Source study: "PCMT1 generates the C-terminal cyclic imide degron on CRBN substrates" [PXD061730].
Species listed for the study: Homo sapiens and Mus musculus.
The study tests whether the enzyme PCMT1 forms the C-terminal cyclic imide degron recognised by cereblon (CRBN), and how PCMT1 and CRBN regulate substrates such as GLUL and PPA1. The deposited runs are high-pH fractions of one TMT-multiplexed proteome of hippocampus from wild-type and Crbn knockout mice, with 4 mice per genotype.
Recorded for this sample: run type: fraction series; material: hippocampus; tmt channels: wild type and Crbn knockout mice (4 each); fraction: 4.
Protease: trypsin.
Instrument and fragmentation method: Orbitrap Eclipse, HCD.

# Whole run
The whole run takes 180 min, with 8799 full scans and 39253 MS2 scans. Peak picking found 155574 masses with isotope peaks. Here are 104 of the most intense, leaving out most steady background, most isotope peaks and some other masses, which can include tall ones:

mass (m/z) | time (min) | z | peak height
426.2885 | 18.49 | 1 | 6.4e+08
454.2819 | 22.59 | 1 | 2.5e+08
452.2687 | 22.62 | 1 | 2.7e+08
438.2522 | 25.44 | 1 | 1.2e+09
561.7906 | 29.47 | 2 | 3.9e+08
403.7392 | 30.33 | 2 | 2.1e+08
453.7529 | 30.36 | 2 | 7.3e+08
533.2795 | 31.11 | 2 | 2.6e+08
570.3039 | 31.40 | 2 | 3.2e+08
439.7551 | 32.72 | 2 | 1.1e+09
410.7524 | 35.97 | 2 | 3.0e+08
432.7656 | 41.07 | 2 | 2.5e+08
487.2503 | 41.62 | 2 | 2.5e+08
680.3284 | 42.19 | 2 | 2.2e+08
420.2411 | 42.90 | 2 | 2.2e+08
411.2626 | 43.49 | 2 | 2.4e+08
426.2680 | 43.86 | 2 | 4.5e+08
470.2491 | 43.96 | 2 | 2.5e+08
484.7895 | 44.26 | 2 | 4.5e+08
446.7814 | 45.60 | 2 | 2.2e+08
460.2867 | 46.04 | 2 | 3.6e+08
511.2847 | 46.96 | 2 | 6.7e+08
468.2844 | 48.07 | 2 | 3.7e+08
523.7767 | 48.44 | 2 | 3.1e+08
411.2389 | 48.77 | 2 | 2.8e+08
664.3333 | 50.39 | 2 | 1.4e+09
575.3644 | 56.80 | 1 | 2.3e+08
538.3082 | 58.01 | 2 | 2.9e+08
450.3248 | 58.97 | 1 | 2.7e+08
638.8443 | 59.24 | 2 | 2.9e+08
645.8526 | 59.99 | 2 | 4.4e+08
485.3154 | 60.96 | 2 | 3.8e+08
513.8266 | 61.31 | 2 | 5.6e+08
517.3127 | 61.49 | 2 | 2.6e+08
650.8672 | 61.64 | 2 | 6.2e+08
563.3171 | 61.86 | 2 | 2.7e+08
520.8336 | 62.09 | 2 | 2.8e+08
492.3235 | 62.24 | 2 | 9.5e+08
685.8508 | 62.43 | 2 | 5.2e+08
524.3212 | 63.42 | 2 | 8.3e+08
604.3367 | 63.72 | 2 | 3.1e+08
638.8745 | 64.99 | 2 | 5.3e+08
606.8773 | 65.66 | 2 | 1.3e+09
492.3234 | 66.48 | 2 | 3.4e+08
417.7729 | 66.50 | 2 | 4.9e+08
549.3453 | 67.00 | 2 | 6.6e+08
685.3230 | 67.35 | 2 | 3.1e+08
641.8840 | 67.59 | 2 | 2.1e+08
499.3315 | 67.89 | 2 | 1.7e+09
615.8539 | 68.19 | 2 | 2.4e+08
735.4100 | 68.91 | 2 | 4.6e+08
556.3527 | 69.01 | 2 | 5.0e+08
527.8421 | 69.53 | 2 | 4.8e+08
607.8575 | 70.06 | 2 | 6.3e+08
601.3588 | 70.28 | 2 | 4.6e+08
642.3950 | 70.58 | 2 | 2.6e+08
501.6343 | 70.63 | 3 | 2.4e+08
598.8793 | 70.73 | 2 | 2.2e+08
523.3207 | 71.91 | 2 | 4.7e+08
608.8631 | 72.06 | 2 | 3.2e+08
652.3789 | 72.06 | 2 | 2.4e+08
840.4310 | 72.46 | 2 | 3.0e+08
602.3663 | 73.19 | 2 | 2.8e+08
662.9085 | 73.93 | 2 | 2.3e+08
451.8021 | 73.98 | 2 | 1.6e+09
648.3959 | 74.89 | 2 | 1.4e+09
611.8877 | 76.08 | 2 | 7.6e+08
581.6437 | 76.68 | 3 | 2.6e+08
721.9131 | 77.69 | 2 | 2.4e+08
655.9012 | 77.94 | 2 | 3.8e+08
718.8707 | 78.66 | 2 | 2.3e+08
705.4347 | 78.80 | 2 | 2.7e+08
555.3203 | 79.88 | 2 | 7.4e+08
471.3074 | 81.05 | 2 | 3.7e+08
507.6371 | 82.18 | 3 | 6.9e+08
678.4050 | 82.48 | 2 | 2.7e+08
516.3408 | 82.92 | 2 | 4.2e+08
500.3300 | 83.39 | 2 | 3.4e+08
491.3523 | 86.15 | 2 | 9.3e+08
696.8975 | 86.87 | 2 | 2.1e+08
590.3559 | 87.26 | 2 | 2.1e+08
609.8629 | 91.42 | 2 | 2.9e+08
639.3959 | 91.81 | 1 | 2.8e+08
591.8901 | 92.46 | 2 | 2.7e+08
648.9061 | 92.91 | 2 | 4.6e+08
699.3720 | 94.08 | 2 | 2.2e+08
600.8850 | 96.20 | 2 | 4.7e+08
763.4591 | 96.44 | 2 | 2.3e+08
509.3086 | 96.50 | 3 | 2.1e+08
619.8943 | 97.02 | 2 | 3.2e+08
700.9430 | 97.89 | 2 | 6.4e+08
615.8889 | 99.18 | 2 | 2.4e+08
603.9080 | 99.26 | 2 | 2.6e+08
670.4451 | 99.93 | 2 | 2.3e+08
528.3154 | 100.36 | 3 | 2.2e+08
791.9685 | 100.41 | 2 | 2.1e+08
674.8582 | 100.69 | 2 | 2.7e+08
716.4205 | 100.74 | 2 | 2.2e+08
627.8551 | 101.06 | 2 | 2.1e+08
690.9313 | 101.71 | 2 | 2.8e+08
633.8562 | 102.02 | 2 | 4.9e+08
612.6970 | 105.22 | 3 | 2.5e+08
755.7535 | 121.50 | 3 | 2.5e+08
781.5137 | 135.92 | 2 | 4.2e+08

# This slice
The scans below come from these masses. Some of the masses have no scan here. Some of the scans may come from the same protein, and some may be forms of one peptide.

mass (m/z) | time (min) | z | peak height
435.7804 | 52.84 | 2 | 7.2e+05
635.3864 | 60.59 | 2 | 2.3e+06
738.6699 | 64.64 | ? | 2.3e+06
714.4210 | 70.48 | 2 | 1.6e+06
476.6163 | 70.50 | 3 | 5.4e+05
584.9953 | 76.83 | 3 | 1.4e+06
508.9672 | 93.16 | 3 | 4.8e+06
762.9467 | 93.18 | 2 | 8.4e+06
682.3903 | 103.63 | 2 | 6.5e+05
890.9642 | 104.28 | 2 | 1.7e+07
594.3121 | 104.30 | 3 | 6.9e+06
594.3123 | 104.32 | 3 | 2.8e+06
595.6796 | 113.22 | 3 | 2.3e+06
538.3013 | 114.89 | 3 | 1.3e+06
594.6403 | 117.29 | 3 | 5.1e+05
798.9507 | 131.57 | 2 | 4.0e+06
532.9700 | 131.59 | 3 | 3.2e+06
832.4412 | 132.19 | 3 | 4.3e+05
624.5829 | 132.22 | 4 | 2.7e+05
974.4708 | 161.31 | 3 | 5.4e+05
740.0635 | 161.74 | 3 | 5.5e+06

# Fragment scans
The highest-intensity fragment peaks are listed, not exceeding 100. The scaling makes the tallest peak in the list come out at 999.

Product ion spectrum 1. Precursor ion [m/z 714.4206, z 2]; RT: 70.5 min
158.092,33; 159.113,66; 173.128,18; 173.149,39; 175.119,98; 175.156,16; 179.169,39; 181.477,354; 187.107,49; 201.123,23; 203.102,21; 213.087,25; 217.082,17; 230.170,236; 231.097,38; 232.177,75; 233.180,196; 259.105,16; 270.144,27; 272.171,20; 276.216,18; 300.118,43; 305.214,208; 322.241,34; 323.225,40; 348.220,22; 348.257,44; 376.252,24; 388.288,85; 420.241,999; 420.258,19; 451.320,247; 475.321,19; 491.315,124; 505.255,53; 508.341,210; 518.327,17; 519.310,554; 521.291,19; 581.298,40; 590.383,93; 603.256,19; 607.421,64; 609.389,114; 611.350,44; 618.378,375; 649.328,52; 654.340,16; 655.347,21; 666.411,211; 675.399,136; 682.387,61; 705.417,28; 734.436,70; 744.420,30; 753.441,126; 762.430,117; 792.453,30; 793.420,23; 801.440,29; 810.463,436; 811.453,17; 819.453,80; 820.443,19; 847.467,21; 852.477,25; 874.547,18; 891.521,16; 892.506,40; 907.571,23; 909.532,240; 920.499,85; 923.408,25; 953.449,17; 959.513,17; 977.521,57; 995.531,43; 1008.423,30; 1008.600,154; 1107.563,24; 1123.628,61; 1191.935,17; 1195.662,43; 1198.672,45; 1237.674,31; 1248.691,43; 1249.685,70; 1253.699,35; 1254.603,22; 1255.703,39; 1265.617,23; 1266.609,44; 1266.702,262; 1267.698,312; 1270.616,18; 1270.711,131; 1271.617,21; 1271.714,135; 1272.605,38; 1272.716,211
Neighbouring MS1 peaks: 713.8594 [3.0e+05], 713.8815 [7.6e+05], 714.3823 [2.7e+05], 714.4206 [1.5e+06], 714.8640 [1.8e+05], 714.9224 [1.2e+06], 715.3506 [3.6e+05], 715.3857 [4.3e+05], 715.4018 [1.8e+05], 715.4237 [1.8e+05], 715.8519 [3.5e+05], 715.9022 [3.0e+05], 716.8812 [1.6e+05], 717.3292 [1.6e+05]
Ion assignments:
m/z 451.320: y1
m/z 508.341: y2
m/z 609.389: y3
m/z 666.411: y4
m/z 753.441: y5
m/z 810.463: y6
m/z 909.532: y7
m/z 1008.600: y8
m/z 420.241: b1
m/z 519.310: b2
m/z 618.378: b3
m/z 675.399: b4
m/z 762.430: b5
m/z 819.453: b6
m/z 920.499: b7
m/z 977.521: b8
m/z 792.453: y6-H2O
m/z 891.521: y7-H2O
m/z 892.506: y7-NH3
m/z 744.420: b5-H2O
m/z 801.440: b6-H2O
m/z 959.513: b8-H2O
m/z 491.315: a2
m/z 590.383: a3
m/z 734.436: a5
m/z 705.417: precursor-H2O 2+
m/z 305.214: tag ion
First choice: [+304.2071]-DVVGSGTGK[+304.2071]
Probability: 99%

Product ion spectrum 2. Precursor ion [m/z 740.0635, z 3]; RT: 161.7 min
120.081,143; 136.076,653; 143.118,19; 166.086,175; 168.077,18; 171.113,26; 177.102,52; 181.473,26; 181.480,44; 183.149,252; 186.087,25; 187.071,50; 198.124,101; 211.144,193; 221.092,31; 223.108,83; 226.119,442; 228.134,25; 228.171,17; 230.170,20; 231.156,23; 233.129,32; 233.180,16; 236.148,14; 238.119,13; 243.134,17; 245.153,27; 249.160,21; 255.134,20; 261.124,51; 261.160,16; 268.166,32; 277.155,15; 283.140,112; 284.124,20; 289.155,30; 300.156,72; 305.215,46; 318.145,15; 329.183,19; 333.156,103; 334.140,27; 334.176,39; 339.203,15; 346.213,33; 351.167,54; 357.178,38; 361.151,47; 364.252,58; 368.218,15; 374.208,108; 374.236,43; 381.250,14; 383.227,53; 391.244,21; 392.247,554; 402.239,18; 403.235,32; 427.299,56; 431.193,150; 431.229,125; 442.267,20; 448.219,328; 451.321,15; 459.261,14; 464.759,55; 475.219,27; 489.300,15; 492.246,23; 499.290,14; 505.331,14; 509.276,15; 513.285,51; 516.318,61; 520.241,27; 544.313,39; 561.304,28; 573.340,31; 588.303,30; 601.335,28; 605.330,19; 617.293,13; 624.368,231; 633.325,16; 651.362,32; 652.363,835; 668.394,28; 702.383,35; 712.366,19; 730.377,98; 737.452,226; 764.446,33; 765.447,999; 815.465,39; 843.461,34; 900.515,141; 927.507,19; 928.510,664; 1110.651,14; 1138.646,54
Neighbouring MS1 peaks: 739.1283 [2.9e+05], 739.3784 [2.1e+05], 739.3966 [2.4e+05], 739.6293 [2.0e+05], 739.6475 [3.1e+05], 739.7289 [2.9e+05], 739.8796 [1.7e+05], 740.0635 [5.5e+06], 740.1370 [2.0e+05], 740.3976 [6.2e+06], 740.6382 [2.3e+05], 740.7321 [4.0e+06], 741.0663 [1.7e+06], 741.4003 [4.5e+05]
Ion assignments:
m/z 166.086: y1
m/z 223.108: y2
m/z 351.167: y3
m/z 448.219: y4
m/z 561.304: y5
m/z 392.247: b1
m/z 489.300: b2
m/z 652.363: b3
m/z 765.447: b4
m/z 928.510: b5
m/z 1138.646: b7
m/z 333.156: y3-H2O
m/z 334.140: y3-NH3
m/z 431.193: y4-NH3
m/z 364.252: a1
m/z 624.368: a3
m/z 737.452: a4
m/z 900.515: a5
m/z 1110.651: a7
m/z 143.118: internal-GL-CO
m/z 171.113: internal-GL
m/z 183.149: internal-PL-CO
m/z 186.087: internal-QG
m/z 187.071: internal-GE
m/z 198.124: internal-PQ-CO
m/z 211.144: internal-PL
m/z 221.092: internal-YG
m/z 226.119: internal-PQ
m/z 228.134: internal-GLG
m/z 233.129: internal-PY-CO
m/z 243.134: internal-EL
m/z 249.160: internal-YL-CO
m/z 261.124: internal-PY
m/z 277.155: internal-YL
m/z 283.140: internal-PQG
m/z 300.156: internal-LGE
m/z 334.176: internal-LYG
m/z 339.203: internal-LPQ
m/z 357.178: internal-GLGE
m/z 374.208: internal-PYL
m/z 431.229: internal-PLYG
m/z 544.313: internal-PLYGL
m/z 601.335: internal-PLYGLG
m/z 120.081: imm. F
m/z 136.076: imm. Y
m/z 305.215: tag ion
First choice: [+304.2071]-SPYLYPLYGLGELPQGF
Probability: 99%

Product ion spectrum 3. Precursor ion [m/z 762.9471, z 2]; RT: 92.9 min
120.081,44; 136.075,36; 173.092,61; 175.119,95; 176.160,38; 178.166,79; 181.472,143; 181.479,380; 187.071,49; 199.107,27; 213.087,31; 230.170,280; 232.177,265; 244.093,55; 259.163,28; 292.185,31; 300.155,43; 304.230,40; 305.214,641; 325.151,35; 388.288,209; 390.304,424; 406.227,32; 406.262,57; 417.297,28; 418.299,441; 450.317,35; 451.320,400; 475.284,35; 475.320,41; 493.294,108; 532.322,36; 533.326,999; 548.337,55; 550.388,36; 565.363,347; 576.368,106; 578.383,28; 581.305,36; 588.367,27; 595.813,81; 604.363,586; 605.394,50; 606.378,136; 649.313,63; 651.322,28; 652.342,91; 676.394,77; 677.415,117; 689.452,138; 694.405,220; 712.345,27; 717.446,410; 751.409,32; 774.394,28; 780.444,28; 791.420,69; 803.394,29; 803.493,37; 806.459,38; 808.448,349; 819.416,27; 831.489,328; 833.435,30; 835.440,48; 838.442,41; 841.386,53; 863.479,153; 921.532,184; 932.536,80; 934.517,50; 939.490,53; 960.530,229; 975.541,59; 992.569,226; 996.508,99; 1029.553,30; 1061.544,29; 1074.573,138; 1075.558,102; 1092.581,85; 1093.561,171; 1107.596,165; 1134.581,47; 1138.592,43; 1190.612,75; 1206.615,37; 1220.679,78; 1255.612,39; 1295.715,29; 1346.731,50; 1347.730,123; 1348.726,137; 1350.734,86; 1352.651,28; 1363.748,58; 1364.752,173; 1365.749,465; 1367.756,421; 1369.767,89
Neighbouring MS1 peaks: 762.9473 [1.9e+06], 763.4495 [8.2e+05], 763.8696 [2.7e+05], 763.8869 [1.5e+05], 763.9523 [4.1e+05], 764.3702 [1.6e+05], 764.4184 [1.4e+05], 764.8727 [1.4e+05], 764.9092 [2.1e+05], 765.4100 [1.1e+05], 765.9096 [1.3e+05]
Ion assignments:
m/z 451.320: y1
m/z 565.363: y2
m/z 694.405: y3
m/z 808.448: y4
m/z 921.532: y5
m/z 992.569: y6
m/z 1107.596: y7
m/z 418.299: b1
m/z 533.326: b2
m/z 604.363: b3
m/z 717.446: b4
m/z 831.489: b5
m/z 960.530: b6
m/z 1074.573: b7
m/z 548.337: y2-NH3
m/z 676.394: y3-H2O
m/z 791.420: y4-NH3
m/z 975.541: y6-NH3
m/z 390.304: a1
m/z 576.368: a3
m/z 689.452: a4
m/z 803.493: a5
m/z 932.536: a6
m/z 187.071: internal-DA
m/z 244.093: internal-NE
m/z 300.155: internal-DAL
m/z 305.214: tag ion
First choice: [+304.2071]-IDALNENK[+304.2071]
Probability: 99%

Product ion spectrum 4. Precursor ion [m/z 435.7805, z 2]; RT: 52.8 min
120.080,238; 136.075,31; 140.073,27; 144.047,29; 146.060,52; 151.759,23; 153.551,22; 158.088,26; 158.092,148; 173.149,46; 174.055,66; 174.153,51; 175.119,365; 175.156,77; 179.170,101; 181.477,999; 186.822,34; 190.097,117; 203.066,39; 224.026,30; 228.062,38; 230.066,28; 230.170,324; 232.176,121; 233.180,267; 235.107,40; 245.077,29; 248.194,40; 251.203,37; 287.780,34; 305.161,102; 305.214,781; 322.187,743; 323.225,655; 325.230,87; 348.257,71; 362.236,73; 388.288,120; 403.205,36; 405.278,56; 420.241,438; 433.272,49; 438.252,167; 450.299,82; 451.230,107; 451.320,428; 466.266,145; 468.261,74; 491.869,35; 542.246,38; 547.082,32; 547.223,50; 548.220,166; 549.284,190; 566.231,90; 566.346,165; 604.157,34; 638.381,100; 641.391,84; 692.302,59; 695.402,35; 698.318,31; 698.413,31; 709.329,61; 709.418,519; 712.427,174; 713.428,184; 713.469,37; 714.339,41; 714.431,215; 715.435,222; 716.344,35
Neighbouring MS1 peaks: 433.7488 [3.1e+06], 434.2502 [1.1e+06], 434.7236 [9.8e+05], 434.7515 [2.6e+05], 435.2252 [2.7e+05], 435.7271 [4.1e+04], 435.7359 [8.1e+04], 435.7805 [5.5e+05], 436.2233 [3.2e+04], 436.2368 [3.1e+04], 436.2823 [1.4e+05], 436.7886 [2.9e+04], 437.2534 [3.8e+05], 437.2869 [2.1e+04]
Ion assignments: -
First choice: unknown

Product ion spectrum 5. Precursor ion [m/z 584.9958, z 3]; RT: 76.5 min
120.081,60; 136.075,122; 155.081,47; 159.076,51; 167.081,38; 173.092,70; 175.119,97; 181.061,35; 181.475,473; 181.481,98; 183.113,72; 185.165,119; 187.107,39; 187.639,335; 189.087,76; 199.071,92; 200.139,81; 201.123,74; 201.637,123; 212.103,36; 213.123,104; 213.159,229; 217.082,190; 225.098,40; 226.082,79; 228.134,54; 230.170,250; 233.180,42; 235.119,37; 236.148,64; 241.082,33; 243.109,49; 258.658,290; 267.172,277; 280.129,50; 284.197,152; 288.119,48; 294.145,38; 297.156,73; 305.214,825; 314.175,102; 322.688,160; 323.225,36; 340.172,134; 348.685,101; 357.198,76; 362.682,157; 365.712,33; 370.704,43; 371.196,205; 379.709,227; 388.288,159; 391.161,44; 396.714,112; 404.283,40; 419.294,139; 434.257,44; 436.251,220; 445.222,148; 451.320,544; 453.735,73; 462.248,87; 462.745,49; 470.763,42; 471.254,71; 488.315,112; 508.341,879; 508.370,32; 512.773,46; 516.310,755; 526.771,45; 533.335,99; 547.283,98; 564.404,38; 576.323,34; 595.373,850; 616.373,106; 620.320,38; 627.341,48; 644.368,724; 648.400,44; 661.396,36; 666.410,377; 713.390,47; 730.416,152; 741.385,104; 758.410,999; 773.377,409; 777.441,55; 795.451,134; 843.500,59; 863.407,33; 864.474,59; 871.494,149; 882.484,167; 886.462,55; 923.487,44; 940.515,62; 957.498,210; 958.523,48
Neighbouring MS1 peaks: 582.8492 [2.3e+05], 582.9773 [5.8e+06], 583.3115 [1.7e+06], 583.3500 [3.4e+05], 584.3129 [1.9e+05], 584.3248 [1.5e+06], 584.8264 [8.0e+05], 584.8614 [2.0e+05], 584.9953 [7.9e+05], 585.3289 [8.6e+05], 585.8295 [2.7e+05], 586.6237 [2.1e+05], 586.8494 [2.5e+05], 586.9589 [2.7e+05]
Ion assignments:
m/z 451.320: y1
m/z 508.341: y2
m/z 595.373: y3
m/z 666.410: y4
m/z 795.451: y5
m/z 882.484: y6
m/z 516.310: b2
m/z 644.368: b3
m/z 758.410: b4
m/z 871.494: b5
m/z 958.523: b6
m/z 648.400: y4-H2O
m/z 777.441: y5-H2O
m/z 864.474: y6-H2O
m/z 627.341: b3-NH3
m/z 741.385: b4-NH3
m/z 940.515: b6-H2O
m/z 488.315: a2
m/z 616.373: a3
m/z 730.416: a4
m/z 843.500: a5
m/z 159.076: internal-AS
m/z 183.113: internal-LS-H2O
m/z 189.087: internal-SE-CO
m/z 199.071: internal-SE-H2O
m/z 200.139: internal-NL-CO
m/z 201.123: internal-LS
m/z 217.082: internal-SE
m/z 228.134: internal-NL
m/z 243.109: internal-NQ
m/z 288.119: internal-SEA
m/z 305.214: tag ion
First choice: [+304.2071]-PNQNLSEASGK[+304.2071]
Probability: 99%

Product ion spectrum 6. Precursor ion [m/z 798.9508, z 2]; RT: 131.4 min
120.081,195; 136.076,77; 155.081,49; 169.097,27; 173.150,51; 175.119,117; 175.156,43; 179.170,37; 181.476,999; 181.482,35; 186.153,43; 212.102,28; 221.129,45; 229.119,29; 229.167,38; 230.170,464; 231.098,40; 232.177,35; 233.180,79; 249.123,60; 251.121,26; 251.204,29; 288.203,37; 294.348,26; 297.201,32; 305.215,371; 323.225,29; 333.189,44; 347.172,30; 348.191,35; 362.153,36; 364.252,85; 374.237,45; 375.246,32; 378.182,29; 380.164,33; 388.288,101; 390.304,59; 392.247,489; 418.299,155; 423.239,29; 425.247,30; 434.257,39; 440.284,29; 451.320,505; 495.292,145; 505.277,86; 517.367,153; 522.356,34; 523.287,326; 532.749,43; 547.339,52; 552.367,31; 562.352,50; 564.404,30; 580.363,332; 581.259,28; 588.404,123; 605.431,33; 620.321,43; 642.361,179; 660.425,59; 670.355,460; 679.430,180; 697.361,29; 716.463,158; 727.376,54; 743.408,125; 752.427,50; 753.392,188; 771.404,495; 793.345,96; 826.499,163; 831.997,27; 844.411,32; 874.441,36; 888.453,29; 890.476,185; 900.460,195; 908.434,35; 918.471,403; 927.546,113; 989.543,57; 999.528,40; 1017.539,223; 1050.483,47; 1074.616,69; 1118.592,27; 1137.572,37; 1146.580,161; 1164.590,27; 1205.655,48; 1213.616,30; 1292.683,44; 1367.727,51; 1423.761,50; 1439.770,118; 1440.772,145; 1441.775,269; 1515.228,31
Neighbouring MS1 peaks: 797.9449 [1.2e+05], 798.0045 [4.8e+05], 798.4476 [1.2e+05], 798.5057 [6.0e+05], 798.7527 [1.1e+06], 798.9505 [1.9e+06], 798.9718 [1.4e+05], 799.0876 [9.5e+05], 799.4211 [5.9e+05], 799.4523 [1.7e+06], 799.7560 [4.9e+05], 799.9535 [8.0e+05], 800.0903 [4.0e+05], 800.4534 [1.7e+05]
Ion assignments:
m/z 451.320: y1
m/z 580.363: y2
m/z 679.430: y3
m/z 826.499: y4
m/z 927.546: y5
m/z 1074.616: y6
m/z 1205.655: y7
m/z 392.247: b1
m/z 523.287: b2
m/z 670.355: b3
m/z 771.404: b4
m/z 918.471: b5
m/z 1017.539: b6
m/z 1146.580: b7
m/z 562.352: y2-H2O
m/z 505.277: b2-H2O
m/z 753.392: b4-H2O
m/z 900.460: b5-H2O
m/z 999.528: b6-H2O
m/z 364.252: a1
m/z 495.292: a2
m/z 642.361: a3
m/z 743.408: a4
m/z 890.476: a5
m/z 989.543: a6
m/z 1118.592: a7
m/z 221.129: internal-FT-CO
m/z 229.119: internal-VE
m/z 249.123: internal-FT
m/z 348.191: internal-TFV
m/z 362.153: internal-MFT-H2O
m/z 380.164: internal-MFT
m/z 120.081: imm. F
m/z 305.215: tag ion
First choice: [+304.2071]-SMFTFVEK[+304.2071]
Probability: 99%

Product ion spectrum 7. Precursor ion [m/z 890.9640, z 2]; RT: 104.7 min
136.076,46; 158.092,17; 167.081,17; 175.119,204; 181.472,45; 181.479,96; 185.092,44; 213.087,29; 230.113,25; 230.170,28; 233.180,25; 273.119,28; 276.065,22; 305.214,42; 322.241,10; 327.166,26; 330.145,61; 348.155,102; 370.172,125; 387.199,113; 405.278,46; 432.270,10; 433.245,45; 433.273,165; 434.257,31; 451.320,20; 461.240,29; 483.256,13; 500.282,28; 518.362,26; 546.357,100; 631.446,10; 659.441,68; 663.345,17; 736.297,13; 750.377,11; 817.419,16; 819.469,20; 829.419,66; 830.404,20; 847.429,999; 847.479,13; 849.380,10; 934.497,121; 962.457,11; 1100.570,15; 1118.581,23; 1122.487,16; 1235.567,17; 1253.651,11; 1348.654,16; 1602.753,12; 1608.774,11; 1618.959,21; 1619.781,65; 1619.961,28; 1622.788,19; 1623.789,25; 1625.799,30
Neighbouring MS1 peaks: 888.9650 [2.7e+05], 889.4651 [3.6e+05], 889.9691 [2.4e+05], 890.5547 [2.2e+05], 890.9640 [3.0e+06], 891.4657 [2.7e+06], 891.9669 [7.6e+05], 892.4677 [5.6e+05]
Ion assignments:
m/z 175.119: y1
m/z 387.199: y3
m/z 500.282: y4
m/z 663.345: y5
m/z 750.377: y6
m/z 847.429: y7
m/z 962.457: y8
m/z 1122.487: y9
m/z 1235.567: y10
m/z 1348.654: y11
m/z 433.273: b1
m/z 546.357: b2
m/z 659.441: b3
m/z 819.469: b4
m/z 934.497: b5
m/z 1118.581: b7
m/z 158.092: y1-NH3
m/z 273.119: y2-NH3
m/z 370.172: y3-NH3
m/z 483.256: y4-NH3
m/z 829.419: y7-H2O
m/z 830.404: y7-NH3
m/z 1100.570: b7-H2O
m/z 405.278: a1
m/z 518.362: a2
m/z 631.446: a3
m/z 167.081: internal-PS-H2O
m/z 185.092: internal-PS
m/z 213.087: internal-DP
m/z 276.065: internal-C[+57.0215]D
m/z 330.145: internal-PSY-H2O
m/z 348.155: internal-PSY
m/z 461.240: internal-PSYI
m/z 136.076: imm. Y
m/z 305.214: tag ion
First choice: [+304.2071]-QLIC[+57.0215]DPSYIPDR
Probability: 99%

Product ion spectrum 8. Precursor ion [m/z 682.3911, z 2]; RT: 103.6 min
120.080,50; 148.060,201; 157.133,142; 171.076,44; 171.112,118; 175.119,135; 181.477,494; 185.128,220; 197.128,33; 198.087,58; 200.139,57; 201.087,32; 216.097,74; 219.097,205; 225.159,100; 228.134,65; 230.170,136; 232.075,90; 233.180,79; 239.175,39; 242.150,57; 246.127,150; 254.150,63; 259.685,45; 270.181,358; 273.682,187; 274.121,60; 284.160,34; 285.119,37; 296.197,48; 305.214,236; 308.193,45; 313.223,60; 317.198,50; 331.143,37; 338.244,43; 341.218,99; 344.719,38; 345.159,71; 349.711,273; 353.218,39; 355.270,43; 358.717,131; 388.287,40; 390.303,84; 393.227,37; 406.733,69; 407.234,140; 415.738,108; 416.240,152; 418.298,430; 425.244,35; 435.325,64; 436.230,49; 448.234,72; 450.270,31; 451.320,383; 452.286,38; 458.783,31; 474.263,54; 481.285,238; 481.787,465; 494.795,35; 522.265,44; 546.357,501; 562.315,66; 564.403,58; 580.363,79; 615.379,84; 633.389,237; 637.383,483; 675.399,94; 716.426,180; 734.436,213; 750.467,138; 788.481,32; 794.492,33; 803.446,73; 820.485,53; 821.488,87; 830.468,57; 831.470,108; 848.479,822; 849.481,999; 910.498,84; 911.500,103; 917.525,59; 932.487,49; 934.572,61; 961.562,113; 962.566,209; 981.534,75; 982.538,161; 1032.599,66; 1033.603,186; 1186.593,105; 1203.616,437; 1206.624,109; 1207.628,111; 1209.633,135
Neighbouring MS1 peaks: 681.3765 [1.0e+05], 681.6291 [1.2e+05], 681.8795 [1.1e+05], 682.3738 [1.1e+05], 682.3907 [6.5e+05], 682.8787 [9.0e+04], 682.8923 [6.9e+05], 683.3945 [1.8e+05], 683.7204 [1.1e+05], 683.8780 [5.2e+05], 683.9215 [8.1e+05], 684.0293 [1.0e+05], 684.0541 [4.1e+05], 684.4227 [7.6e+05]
Ion assignments:
m/z 148.060: y1
m/z 219.097: y2
m/z 418.298: b1
m/z 546.357: b2
m/z 633.389: b3
m/z 734.436: b4
m/z 848.479: b5
m/z 961.562: b6
m/z 1032.599: b7
m/z 201.087: y2-H2O
m/z 615.379: b3-H2O
m/z 716.426: b4-H2O
m/z 830.468: b5-H2O
m/z 390.303: a1
m/z 820.485: a5
m/z 305.214: tag ion
First choice: [+304.2071]-LQSTNLALAE
Probability: 99%

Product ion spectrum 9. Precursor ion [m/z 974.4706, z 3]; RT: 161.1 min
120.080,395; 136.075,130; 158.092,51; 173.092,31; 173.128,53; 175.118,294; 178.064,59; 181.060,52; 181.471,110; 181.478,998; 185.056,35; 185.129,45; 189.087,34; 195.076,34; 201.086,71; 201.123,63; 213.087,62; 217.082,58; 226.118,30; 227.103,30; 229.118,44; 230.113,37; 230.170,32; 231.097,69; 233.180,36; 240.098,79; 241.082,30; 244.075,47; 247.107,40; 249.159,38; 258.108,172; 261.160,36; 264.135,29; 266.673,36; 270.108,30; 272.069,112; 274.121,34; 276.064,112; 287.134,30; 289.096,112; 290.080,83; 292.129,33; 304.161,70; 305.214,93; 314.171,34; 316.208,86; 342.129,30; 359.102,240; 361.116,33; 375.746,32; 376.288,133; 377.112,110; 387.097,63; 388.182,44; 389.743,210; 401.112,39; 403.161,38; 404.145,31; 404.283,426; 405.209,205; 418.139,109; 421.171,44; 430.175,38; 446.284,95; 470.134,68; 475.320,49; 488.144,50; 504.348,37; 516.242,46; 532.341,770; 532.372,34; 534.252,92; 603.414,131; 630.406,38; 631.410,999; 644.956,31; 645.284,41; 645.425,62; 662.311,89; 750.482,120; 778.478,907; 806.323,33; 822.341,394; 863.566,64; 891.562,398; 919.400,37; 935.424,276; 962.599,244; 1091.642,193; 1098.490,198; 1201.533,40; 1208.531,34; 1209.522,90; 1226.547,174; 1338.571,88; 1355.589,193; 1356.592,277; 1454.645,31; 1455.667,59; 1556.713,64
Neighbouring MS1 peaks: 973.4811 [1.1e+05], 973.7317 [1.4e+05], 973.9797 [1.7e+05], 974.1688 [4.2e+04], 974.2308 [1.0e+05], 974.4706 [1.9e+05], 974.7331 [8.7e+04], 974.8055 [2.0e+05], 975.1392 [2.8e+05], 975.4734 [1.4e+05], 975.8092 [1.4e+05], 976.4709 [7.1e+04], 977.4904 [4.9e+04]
Ion assignments:
m/z 175.118: y1
m/z 304.161: y2
m/z 405.209: y3
m/z 534.252: y4
m/z 662.311: y5
m/z 822.341: y6
m/z 935.424: y7
m/z 1098.490: y8
m/z 1226.547: y9
m/z 1355.589: y10
m/z 1454.645: y11
m/z 404.283: b1
m/z 532.341: b2
m/z 631.410: b3
m/z 778.478: b4
m/z 891.562: b5
m/z 962.599: b6
m/z 1091.642: b7
m/z 158.092: y1-NH3
m/z 287.134: y2-NH3
m/z 388.182: y3-NH3
m/z 516.242: y4-H2O
m/z 645.284: y5-NH3
m/z 403.161: y6-NH3 2+
m/z 1208.531: y9-H2O
m/z 1209.522: y9-NH3
m/z 1338.571: y10-NH3
m/z 376.288: a1
m/z 504.348: a2
m/z 603.414: a3
m/z 750.482: a4
m/z 863.566: a5
m/z 173.092: internal-AE-CO
m/z 173.128: internal-TV-CO
m/z 185.129: internal-LA
m/z 189.087: internal-DT-CO
m/z 201.086: internal-AE
m/z 201.123: internal-TV
m/z 213.087: internal-ET-H2O
m/z 217.082: internal-DT
m/z 229.118: internal-VE
m/z 230.113: internal-EQ-CO
m/z 231.097: internal-ET
m/z 240.098: internal-EQ-H2O
m/z 258.108: internal-EQ
m/z 261.160: internal-FL
m/z 264.135: internal-QY-CO
m/z 272.069: internal-EC[+57.0215]-H2O
m/z 274.121: internal-IC[+57.0215]
m/z 276.064: internal-C[+57.0215]D
m/z 289.096: internal-C[+57.0215]Q
m/z 290.080: internal-EC[+57.0215]
m/z 292.129: internal-QY
m/z 314.171: internal-LAE
m/z 359.102: internal-C[+57.0215]DT-H2O
m/z 361.116: internal-AEC[+57.0215]
m/z 377.112: internal-C[+57.0215]DT
m/z 418.139: internal-C[+57.0215]QE
m/z 421.171: internal-EQY
m/z 120.080: imm. F
m/z 136.075: imm. Y
m/z 305.214: tag ion
m/z 1356.592: y10 iso1
First choice: [+304.2071]-VQVFLAEC[+57.0215]DTVEQYIC[+57.0215]QETER
Probability: 99%

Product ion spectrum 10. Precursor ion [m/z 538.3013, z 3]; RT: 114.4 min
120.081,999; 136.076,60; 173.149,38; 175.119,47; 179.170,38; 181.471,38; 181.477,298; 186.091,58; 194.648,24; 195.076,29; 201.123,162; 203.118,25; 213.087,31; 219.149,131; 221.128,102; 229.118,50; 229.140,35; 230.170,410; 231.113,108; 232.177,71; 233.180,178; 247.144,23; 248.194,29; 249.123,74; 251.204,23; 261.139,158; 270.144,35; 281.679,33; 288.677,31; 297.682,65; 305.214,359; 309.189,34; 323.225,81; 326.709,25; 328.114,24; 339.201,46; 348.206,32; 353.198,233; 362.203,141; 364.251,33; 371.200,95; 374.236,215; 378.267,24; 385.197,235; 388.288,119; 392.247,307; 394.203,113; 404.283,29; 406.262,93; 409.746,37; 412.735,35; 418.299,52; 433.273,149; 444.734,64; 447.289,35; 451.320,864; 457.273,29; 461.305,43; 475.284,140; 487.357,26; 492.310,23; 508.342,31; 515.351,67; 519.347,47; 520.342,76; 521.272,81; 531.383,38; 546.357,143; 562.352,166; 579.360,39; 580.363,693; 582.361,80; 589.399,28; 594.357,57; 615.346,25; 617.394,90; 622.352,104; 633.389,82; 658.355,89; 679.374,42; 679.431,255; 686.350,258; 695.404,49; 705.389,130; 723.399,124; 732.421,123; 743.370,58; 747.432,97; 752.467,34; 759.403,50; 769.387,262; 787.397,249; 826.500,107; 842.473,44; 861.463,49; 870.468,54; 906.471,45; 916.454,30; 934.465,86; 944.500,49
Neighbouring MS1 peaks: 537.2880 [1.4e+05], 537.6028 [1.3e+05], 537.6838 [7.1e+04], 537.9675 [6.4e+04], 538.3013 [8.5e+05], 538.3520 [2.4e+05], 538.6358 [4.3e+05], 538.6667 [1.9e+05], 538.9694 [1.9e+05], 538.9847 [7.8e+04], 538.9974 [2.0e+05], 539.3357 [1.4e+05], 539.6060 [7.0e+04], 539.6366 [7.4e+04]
Relative to scan 6, the neutral mass is about 16.00 Da heavier. The peaks in common include that scan's b1, y1, y2, y3 and y4. Shifted by that mass: that scan's b3 to 686.350, b4 to 787.397, b5 to 934.465.
Ion assignments:
m/z 451.320: y1
m/z 580.363: y2
m/z 679.431: y3
m/z 826.500: y4
m/z 392.247: b1
m/z 686.350: b3
m/z 787.397: b4
m/z 934.465: b5
m/z 562.352: y2-H2O
m/z 281.679: y2-H2O 2+
m/z 475.284: b2-CH4SO
m/z 521.272: b2-H2O
m/z 622.352: b3-CH4SO
m/z 723.399: b4-CH4SO
m/z 769.387: b4-H2O
m/z 870.468: b5-CH4SO
m/z 916.454: b5-H2O
m/z 364.251: a1
m/z 658.355: a3
m/z 759.403: a4
m/z 906.471: a5
m/z 201.123: internal-VE-CO
m/z 219.149: internal-FV-CO
m/z 221.128: internal-FT-CO
m/z 229.118: internal-VE
m/z 231.113: internal-FT-H2O
m/z 247.144: internal-FV
m/z 249.123: internal-FT
m/z 120.081: imm. F
m/z 305.214: tag ion
First choice: [+304.2071]-SM[+15.9949]FTFVEK[+304.2071]
Probability: 99%

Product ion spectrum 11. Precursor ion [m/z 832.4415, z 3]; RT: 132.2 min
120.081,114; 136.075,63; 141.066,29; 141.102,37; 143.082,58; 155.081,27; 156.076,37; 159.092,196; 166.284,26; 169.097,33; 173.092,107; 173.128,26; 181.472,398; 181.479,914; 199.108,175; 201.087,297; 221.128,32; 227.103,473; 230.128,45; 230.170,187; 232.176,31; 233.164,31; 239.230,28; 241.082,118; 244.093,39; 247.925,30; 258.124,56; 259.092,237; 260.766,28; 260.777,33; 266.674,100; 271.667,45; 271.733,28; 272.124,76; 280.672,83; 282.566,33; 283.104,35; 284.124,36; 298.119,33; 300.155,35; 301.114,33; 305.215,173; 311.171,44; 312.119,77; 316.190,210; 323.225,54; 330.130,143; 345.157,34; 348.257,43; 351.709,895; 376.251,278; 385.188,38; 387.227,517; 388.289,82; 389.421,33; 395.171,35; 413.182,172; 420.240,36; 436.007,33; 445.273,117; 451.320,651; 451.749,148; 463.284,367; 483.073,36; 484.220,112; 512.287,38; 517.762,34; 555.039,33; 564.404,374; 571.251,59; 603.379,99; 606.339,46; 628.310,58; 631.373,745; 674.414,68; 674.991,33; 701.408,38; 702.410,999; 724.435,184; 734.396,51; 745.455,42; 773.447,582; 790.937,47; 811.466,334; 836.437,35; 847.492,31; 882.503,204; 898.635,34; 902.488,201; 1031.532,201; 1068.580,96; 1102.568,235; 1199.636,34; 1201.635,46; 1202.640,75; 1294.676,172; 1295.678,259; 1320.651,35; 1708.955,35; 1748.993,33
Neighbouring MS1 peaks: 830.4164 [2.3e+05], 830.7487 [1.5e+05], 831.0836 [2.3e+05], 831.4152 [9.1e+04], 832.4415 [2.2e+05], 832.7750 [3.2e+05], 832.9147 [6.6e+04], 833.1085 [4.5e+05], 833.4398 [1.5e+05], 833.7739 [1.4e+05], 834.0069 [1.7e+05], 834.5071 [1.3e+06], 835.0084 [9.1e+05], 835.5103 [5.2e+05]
Ion assignments:
m/z 451.320: y1
m/z 564.404: y2
m/z 724.435: y3
m/z 811.466: y4
m/z 882.503: y5
m/z 1068.580: y6
m/z 1294.676: y8
m/z 376.251: b1
m/z 463.284: b2
m/z 631.373: b4
m/z 702.410: b5
m/z 773.447: b6
m/z 902.488: b7
m/z 1031.532: b8
m/z 1102.568: b9
m/z 1201.635: b10
m/z 445.273: b2-H2O
m/z 348.257: a1
m/z 603.379: a4
m/z 674.414: a5
m/z 745.455: a6
m/z 141.102: internal-PA-CO
m/z 143.082: internal-AA
m/z 169.097: internal-PA
m/z 173.092: internal-AE-CO
m/z 199.108: internal-PE-CO
m/z 201.087: internal-AE
m/z 227.103: internal-PE
m/z 230.128: internal-WA-CO
m/z 241.082: internal-EE-H2O
m/z 258.124: internal-WA
m/z 259.092: internal-EE
m/z 272.124: internal-AAE
m/z 300.155: internal-EAV
m/z 311.171: internal-PAAA
m/z 312.119: internal-AEE-H2O
m/z 330.130: internal-AEE
m/z 345.157: internal-WAS
m/z 395.171: internal-PEW-H2O
m/z 413.182: internal-PEW
m/z 484.220: internal-PEWA
m/z 571.251: internal-PEWAS
m/z 159.092: imm. W
m/z 305.215: tag ion
m/z 1295.678: y8 iso1
First choice: [+304.2071]-ASPAAAEEAVPEWASC[+57.0215]LK[+304.2071]
Probability: 99%

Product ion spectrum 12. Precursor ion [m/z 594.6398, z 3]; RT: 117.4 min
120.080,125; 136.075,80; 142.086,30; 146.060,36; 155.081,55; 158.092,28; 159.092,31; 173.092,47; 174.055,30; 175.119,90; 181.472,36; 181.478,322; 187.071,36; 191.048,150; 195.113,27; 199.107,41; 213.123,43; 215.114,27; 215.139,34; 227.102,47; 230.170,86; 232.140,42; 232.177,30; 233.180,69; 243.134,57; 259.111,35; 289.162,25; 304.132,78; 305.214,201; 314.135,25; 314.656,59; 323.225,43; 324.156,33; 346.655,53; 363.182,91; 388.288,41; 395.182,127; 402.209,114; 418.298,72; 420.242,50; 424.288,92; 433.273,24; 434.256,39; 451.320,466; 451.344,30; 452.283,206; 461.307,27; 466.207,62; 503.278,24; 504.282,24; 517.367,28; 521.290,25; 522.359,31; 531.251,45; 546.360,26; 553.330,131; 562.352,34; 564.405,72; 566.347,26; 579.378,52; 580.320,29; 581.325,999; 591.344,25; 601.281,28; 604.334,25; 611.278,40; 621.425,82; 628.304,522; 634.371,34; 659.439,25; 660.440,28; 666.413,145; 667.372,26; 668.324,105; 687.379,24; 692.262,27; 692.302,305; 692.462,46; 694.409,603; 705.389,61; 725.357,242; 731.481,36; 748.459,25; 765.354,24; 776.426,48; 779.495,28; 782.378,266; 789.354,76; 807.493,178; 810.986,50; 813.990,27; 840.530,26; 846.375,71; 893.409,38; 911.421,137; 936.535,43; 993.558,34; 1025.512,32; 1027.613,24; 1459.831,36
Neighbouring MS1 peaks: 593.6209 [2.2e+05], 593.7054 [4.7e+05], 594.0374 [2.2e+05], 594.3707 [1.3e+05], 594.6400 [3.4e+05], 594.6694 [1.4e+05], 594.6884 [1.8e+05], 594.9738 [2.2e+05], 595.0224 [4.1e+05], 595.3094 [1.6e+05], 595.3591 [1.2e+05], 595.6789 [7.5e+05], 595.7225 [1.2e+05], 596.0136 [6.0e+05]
Ion assignments:
m/z 175.119: y1
m/z 232.140: y2
m/z 466.207: y4
m/z 692.302: y6
m/z 346.655: y6 2+
m/z 789.354: y7
m/z 395.182: y7 2+
m/z 846.375: y8
m/z 452.283: b1
m/z 581.325: b2
m/z 694.409: b3
m/z 807.493: b4
m/z 936.535: b5
m/z 993.558: b6
m/z 158.092: y1-NH3
m/z 215.114: y2-NH3
m/z 402.209: y4-CH4SO
m/z 531.251: y5-CH4SO
m/z 628.304: y6-CH4SO
m/z 314.656: y6-CH4SO 2+
m/z 725.357: y7-CH4SO
m/z 363.182: y7-CH4SO 2+
m/z 782.378: y8-CH4SO
m/z 911.421: y9-CH4SO
m/z 424.288: a1
m/z 553.330: a2
m/z 666.413: a3
m/z 779.495: a4
m/z 314.135: internal-PES
m/z 324.156: internal-PPE
m/z 120.080: imm. F
m/z 305.214: tag ion
First choice: [+304.2071]-FQ[+0.9840]LLEGPPESM[+15.9949]GR
Probability: 50%
Alternatives: [+304.2071]-FQ[+0.9840]ILEGPPESM[+15.9949]GR - 50%

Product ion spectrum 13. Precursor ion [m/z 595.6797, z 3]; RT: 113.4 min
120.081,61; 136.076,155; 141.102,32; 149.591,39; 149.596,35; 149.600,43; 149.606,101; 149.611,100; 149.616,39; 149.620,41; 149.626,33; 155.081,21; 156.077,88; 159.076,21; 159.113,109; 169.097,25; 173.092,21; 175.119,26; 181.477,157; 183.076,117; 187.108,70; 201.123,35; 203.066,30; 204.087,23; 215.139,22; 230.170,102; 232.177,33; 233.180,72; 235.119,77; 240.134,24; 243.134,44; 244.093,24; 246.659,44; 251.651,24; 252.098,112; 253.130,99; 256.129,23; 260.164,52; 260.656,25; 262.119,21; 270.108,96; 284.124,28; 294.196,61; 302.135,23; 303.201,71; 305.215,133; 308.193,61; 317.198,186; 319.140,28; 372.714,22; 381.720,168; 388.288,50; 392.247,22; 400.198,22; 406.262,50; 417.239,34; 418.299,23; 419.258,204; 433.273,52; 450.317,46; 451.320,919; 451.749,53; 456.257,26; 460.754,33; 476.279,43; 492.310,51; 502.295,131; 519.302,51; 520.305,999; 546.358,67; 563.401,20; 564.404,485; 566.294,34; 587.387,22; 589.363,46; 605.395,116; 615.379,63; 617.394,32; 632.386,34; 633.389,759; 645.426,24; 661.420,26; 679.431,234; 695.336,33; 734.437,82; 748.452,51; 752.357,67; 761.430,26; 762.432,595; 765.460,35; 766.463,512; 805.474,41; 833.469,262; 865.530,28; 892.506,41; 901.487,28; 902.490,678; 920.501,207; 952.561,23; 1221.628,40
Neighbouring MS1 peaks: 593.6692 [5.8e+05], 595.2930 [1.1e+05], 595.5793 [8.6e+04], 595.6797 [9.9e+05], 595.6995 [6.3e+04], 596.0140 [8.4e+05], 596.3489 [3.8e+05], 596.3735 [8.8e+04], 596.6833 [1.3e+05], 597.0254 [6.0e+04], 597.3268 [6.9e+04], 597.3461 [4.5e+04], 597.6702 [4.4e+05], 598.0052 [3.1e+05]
Ion assignments:
m/z 451.320: y1
m/z 564.404: y2
m/z 679.431: y3
m/z 766.463: y4
m/z 865.530: y5
m/z 433.273: y5 2+
m/z 952.561: y6
m/z 419.258: b1
m/z 520.305: b2
m/z 633.389: b3
m/z 762.432: b4
m/z 833.469: b5
m/z 920.501: b6
m/z 1221.628: b9
m/z 661.420: y3-H2O
m/z 748.452: y4-H2O
m/z 502.295: b2-H2O
m/z 615.379: b3-H2O
m/z 902.490: b6-H2O
m/z 492.310: a2
m/z 605.395: a3
m/z 734.437: a4
m/z 805.474: a5
m/z 892.506: a6
m/z 159.076: internal-AS
m/z 159.113: internal-SV-CO
m/z 169.097: internal-SV-H2O
m/z 187.108: internal-SV
m/z 203.066: internal-SD
m/z 215.139: internal-TL
m/z 243.134: internal-LE
m/z 284.124: internal-VSD-H2O
m/z 302.135: internal-VSD
m/z 305.215: tag ion
First choice: [+304.2071]-NTLEASVSDLK[+304.2071]
Probability: 99%

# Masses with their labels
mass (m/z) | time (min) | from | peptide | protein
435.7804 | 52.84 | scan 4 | unlabelled | -
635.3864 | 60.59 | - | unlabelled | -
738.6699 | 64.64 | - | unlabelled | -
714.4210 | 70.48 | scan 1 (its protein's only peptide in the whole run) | [+304.2071]-DVVGSGTGK[+304.2071] | Bcas3 (rests on one peptide)
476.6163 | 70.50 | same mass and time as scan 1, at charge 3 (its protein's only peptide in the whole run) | [+304.2071]-DVVGSGTGK[+304.2071] | Bcas3 (rests on one peptide)
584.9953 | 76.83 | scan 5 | [+304.2071]-PNQNLSEASGK[+304.2071] | Synpo
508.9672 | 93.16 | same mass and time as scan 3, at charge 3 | [+304.2071]-IDALNENK[+304.2071] | LGB of Bos taurus, a contaminant
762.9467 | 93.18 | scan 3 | [+304.2071]-IDALNENK[+304.2071] | LGB of Bos taurus, a contaminant
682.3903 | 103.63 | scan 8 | [+304.2071]-LQSTNLALAE | Bag1
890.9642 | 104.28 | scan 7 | [+304.2071]-QLIC[+57.0215]DPSYIPDR | Gdi1
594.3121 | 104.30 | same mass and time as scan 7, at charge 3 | [+304.2071]-QLIC[+57.0215]DPSYIPDR | Gdi1
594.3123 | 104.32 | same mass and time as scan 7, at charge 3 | [+304.2071]-QLIC[+57.0215]DPSYIPDR | Gdi1
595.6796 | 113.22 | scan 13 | [+304.2071]-NTLEASVSDLK[+304.2071] | Safb2
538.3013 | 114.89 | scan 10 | [+304.2071]-SM[+15.9949]FTFVEK[+304.2071] | Synpo
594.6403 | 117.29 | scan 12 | [+304.2071]-FQ[+0.9840]LLEGPPESM[+15.9949]GR (I or L uncertain) | Gdi1
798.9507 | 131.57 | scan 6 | [+304.2071]-SMFTFVEK[+304.2071] | Synpo
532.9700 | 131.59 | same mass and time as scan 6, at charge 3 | [+304.2071]-SMFTFVEK[+304.2071] | Synpo
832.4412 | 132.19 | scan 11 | [+304.2071]-ASPAAAEEAVPEWASC[+57.0215]LK[+304.2071] | Synpo
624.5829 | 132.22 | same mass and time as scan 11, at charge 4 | [+304.2071]-ASPAAAEEAVPEWASC[+57.0215]LK[+304.2071] | Synpo
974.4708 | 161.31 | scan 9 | [+304.2071]-VQVFLAEC[+57.0215]DTVEQYIC[+57.0215]QETER | Bag1
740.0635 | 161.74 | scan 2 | [+304.2071]-SPYLYPLYGLGELPQGF | Gdi1 (or a close relative)

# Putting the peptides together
- Scans 2, 7 and 12: 3 peptides of Rab GDP dissociation inhibitor alpha (Gdi1, P50396). These scans cover residues 56-68, 222-238 and 279-290 of its 447 residues. 1 of the peptides could also come from a close relative.
- Scans 5, 6, 10 and 11: 3 peptides of Synaptopodin (Synpo, Q8CC35). These scans cover residues 610-617, 671-688 and 700-710 of its 929 residues.
- Scans 8 and 9: 2 peptides of BAG family molecular chaperone regulator 1 (Bag1, Q60739). These scans cover residues 325-355 of its 355 residues.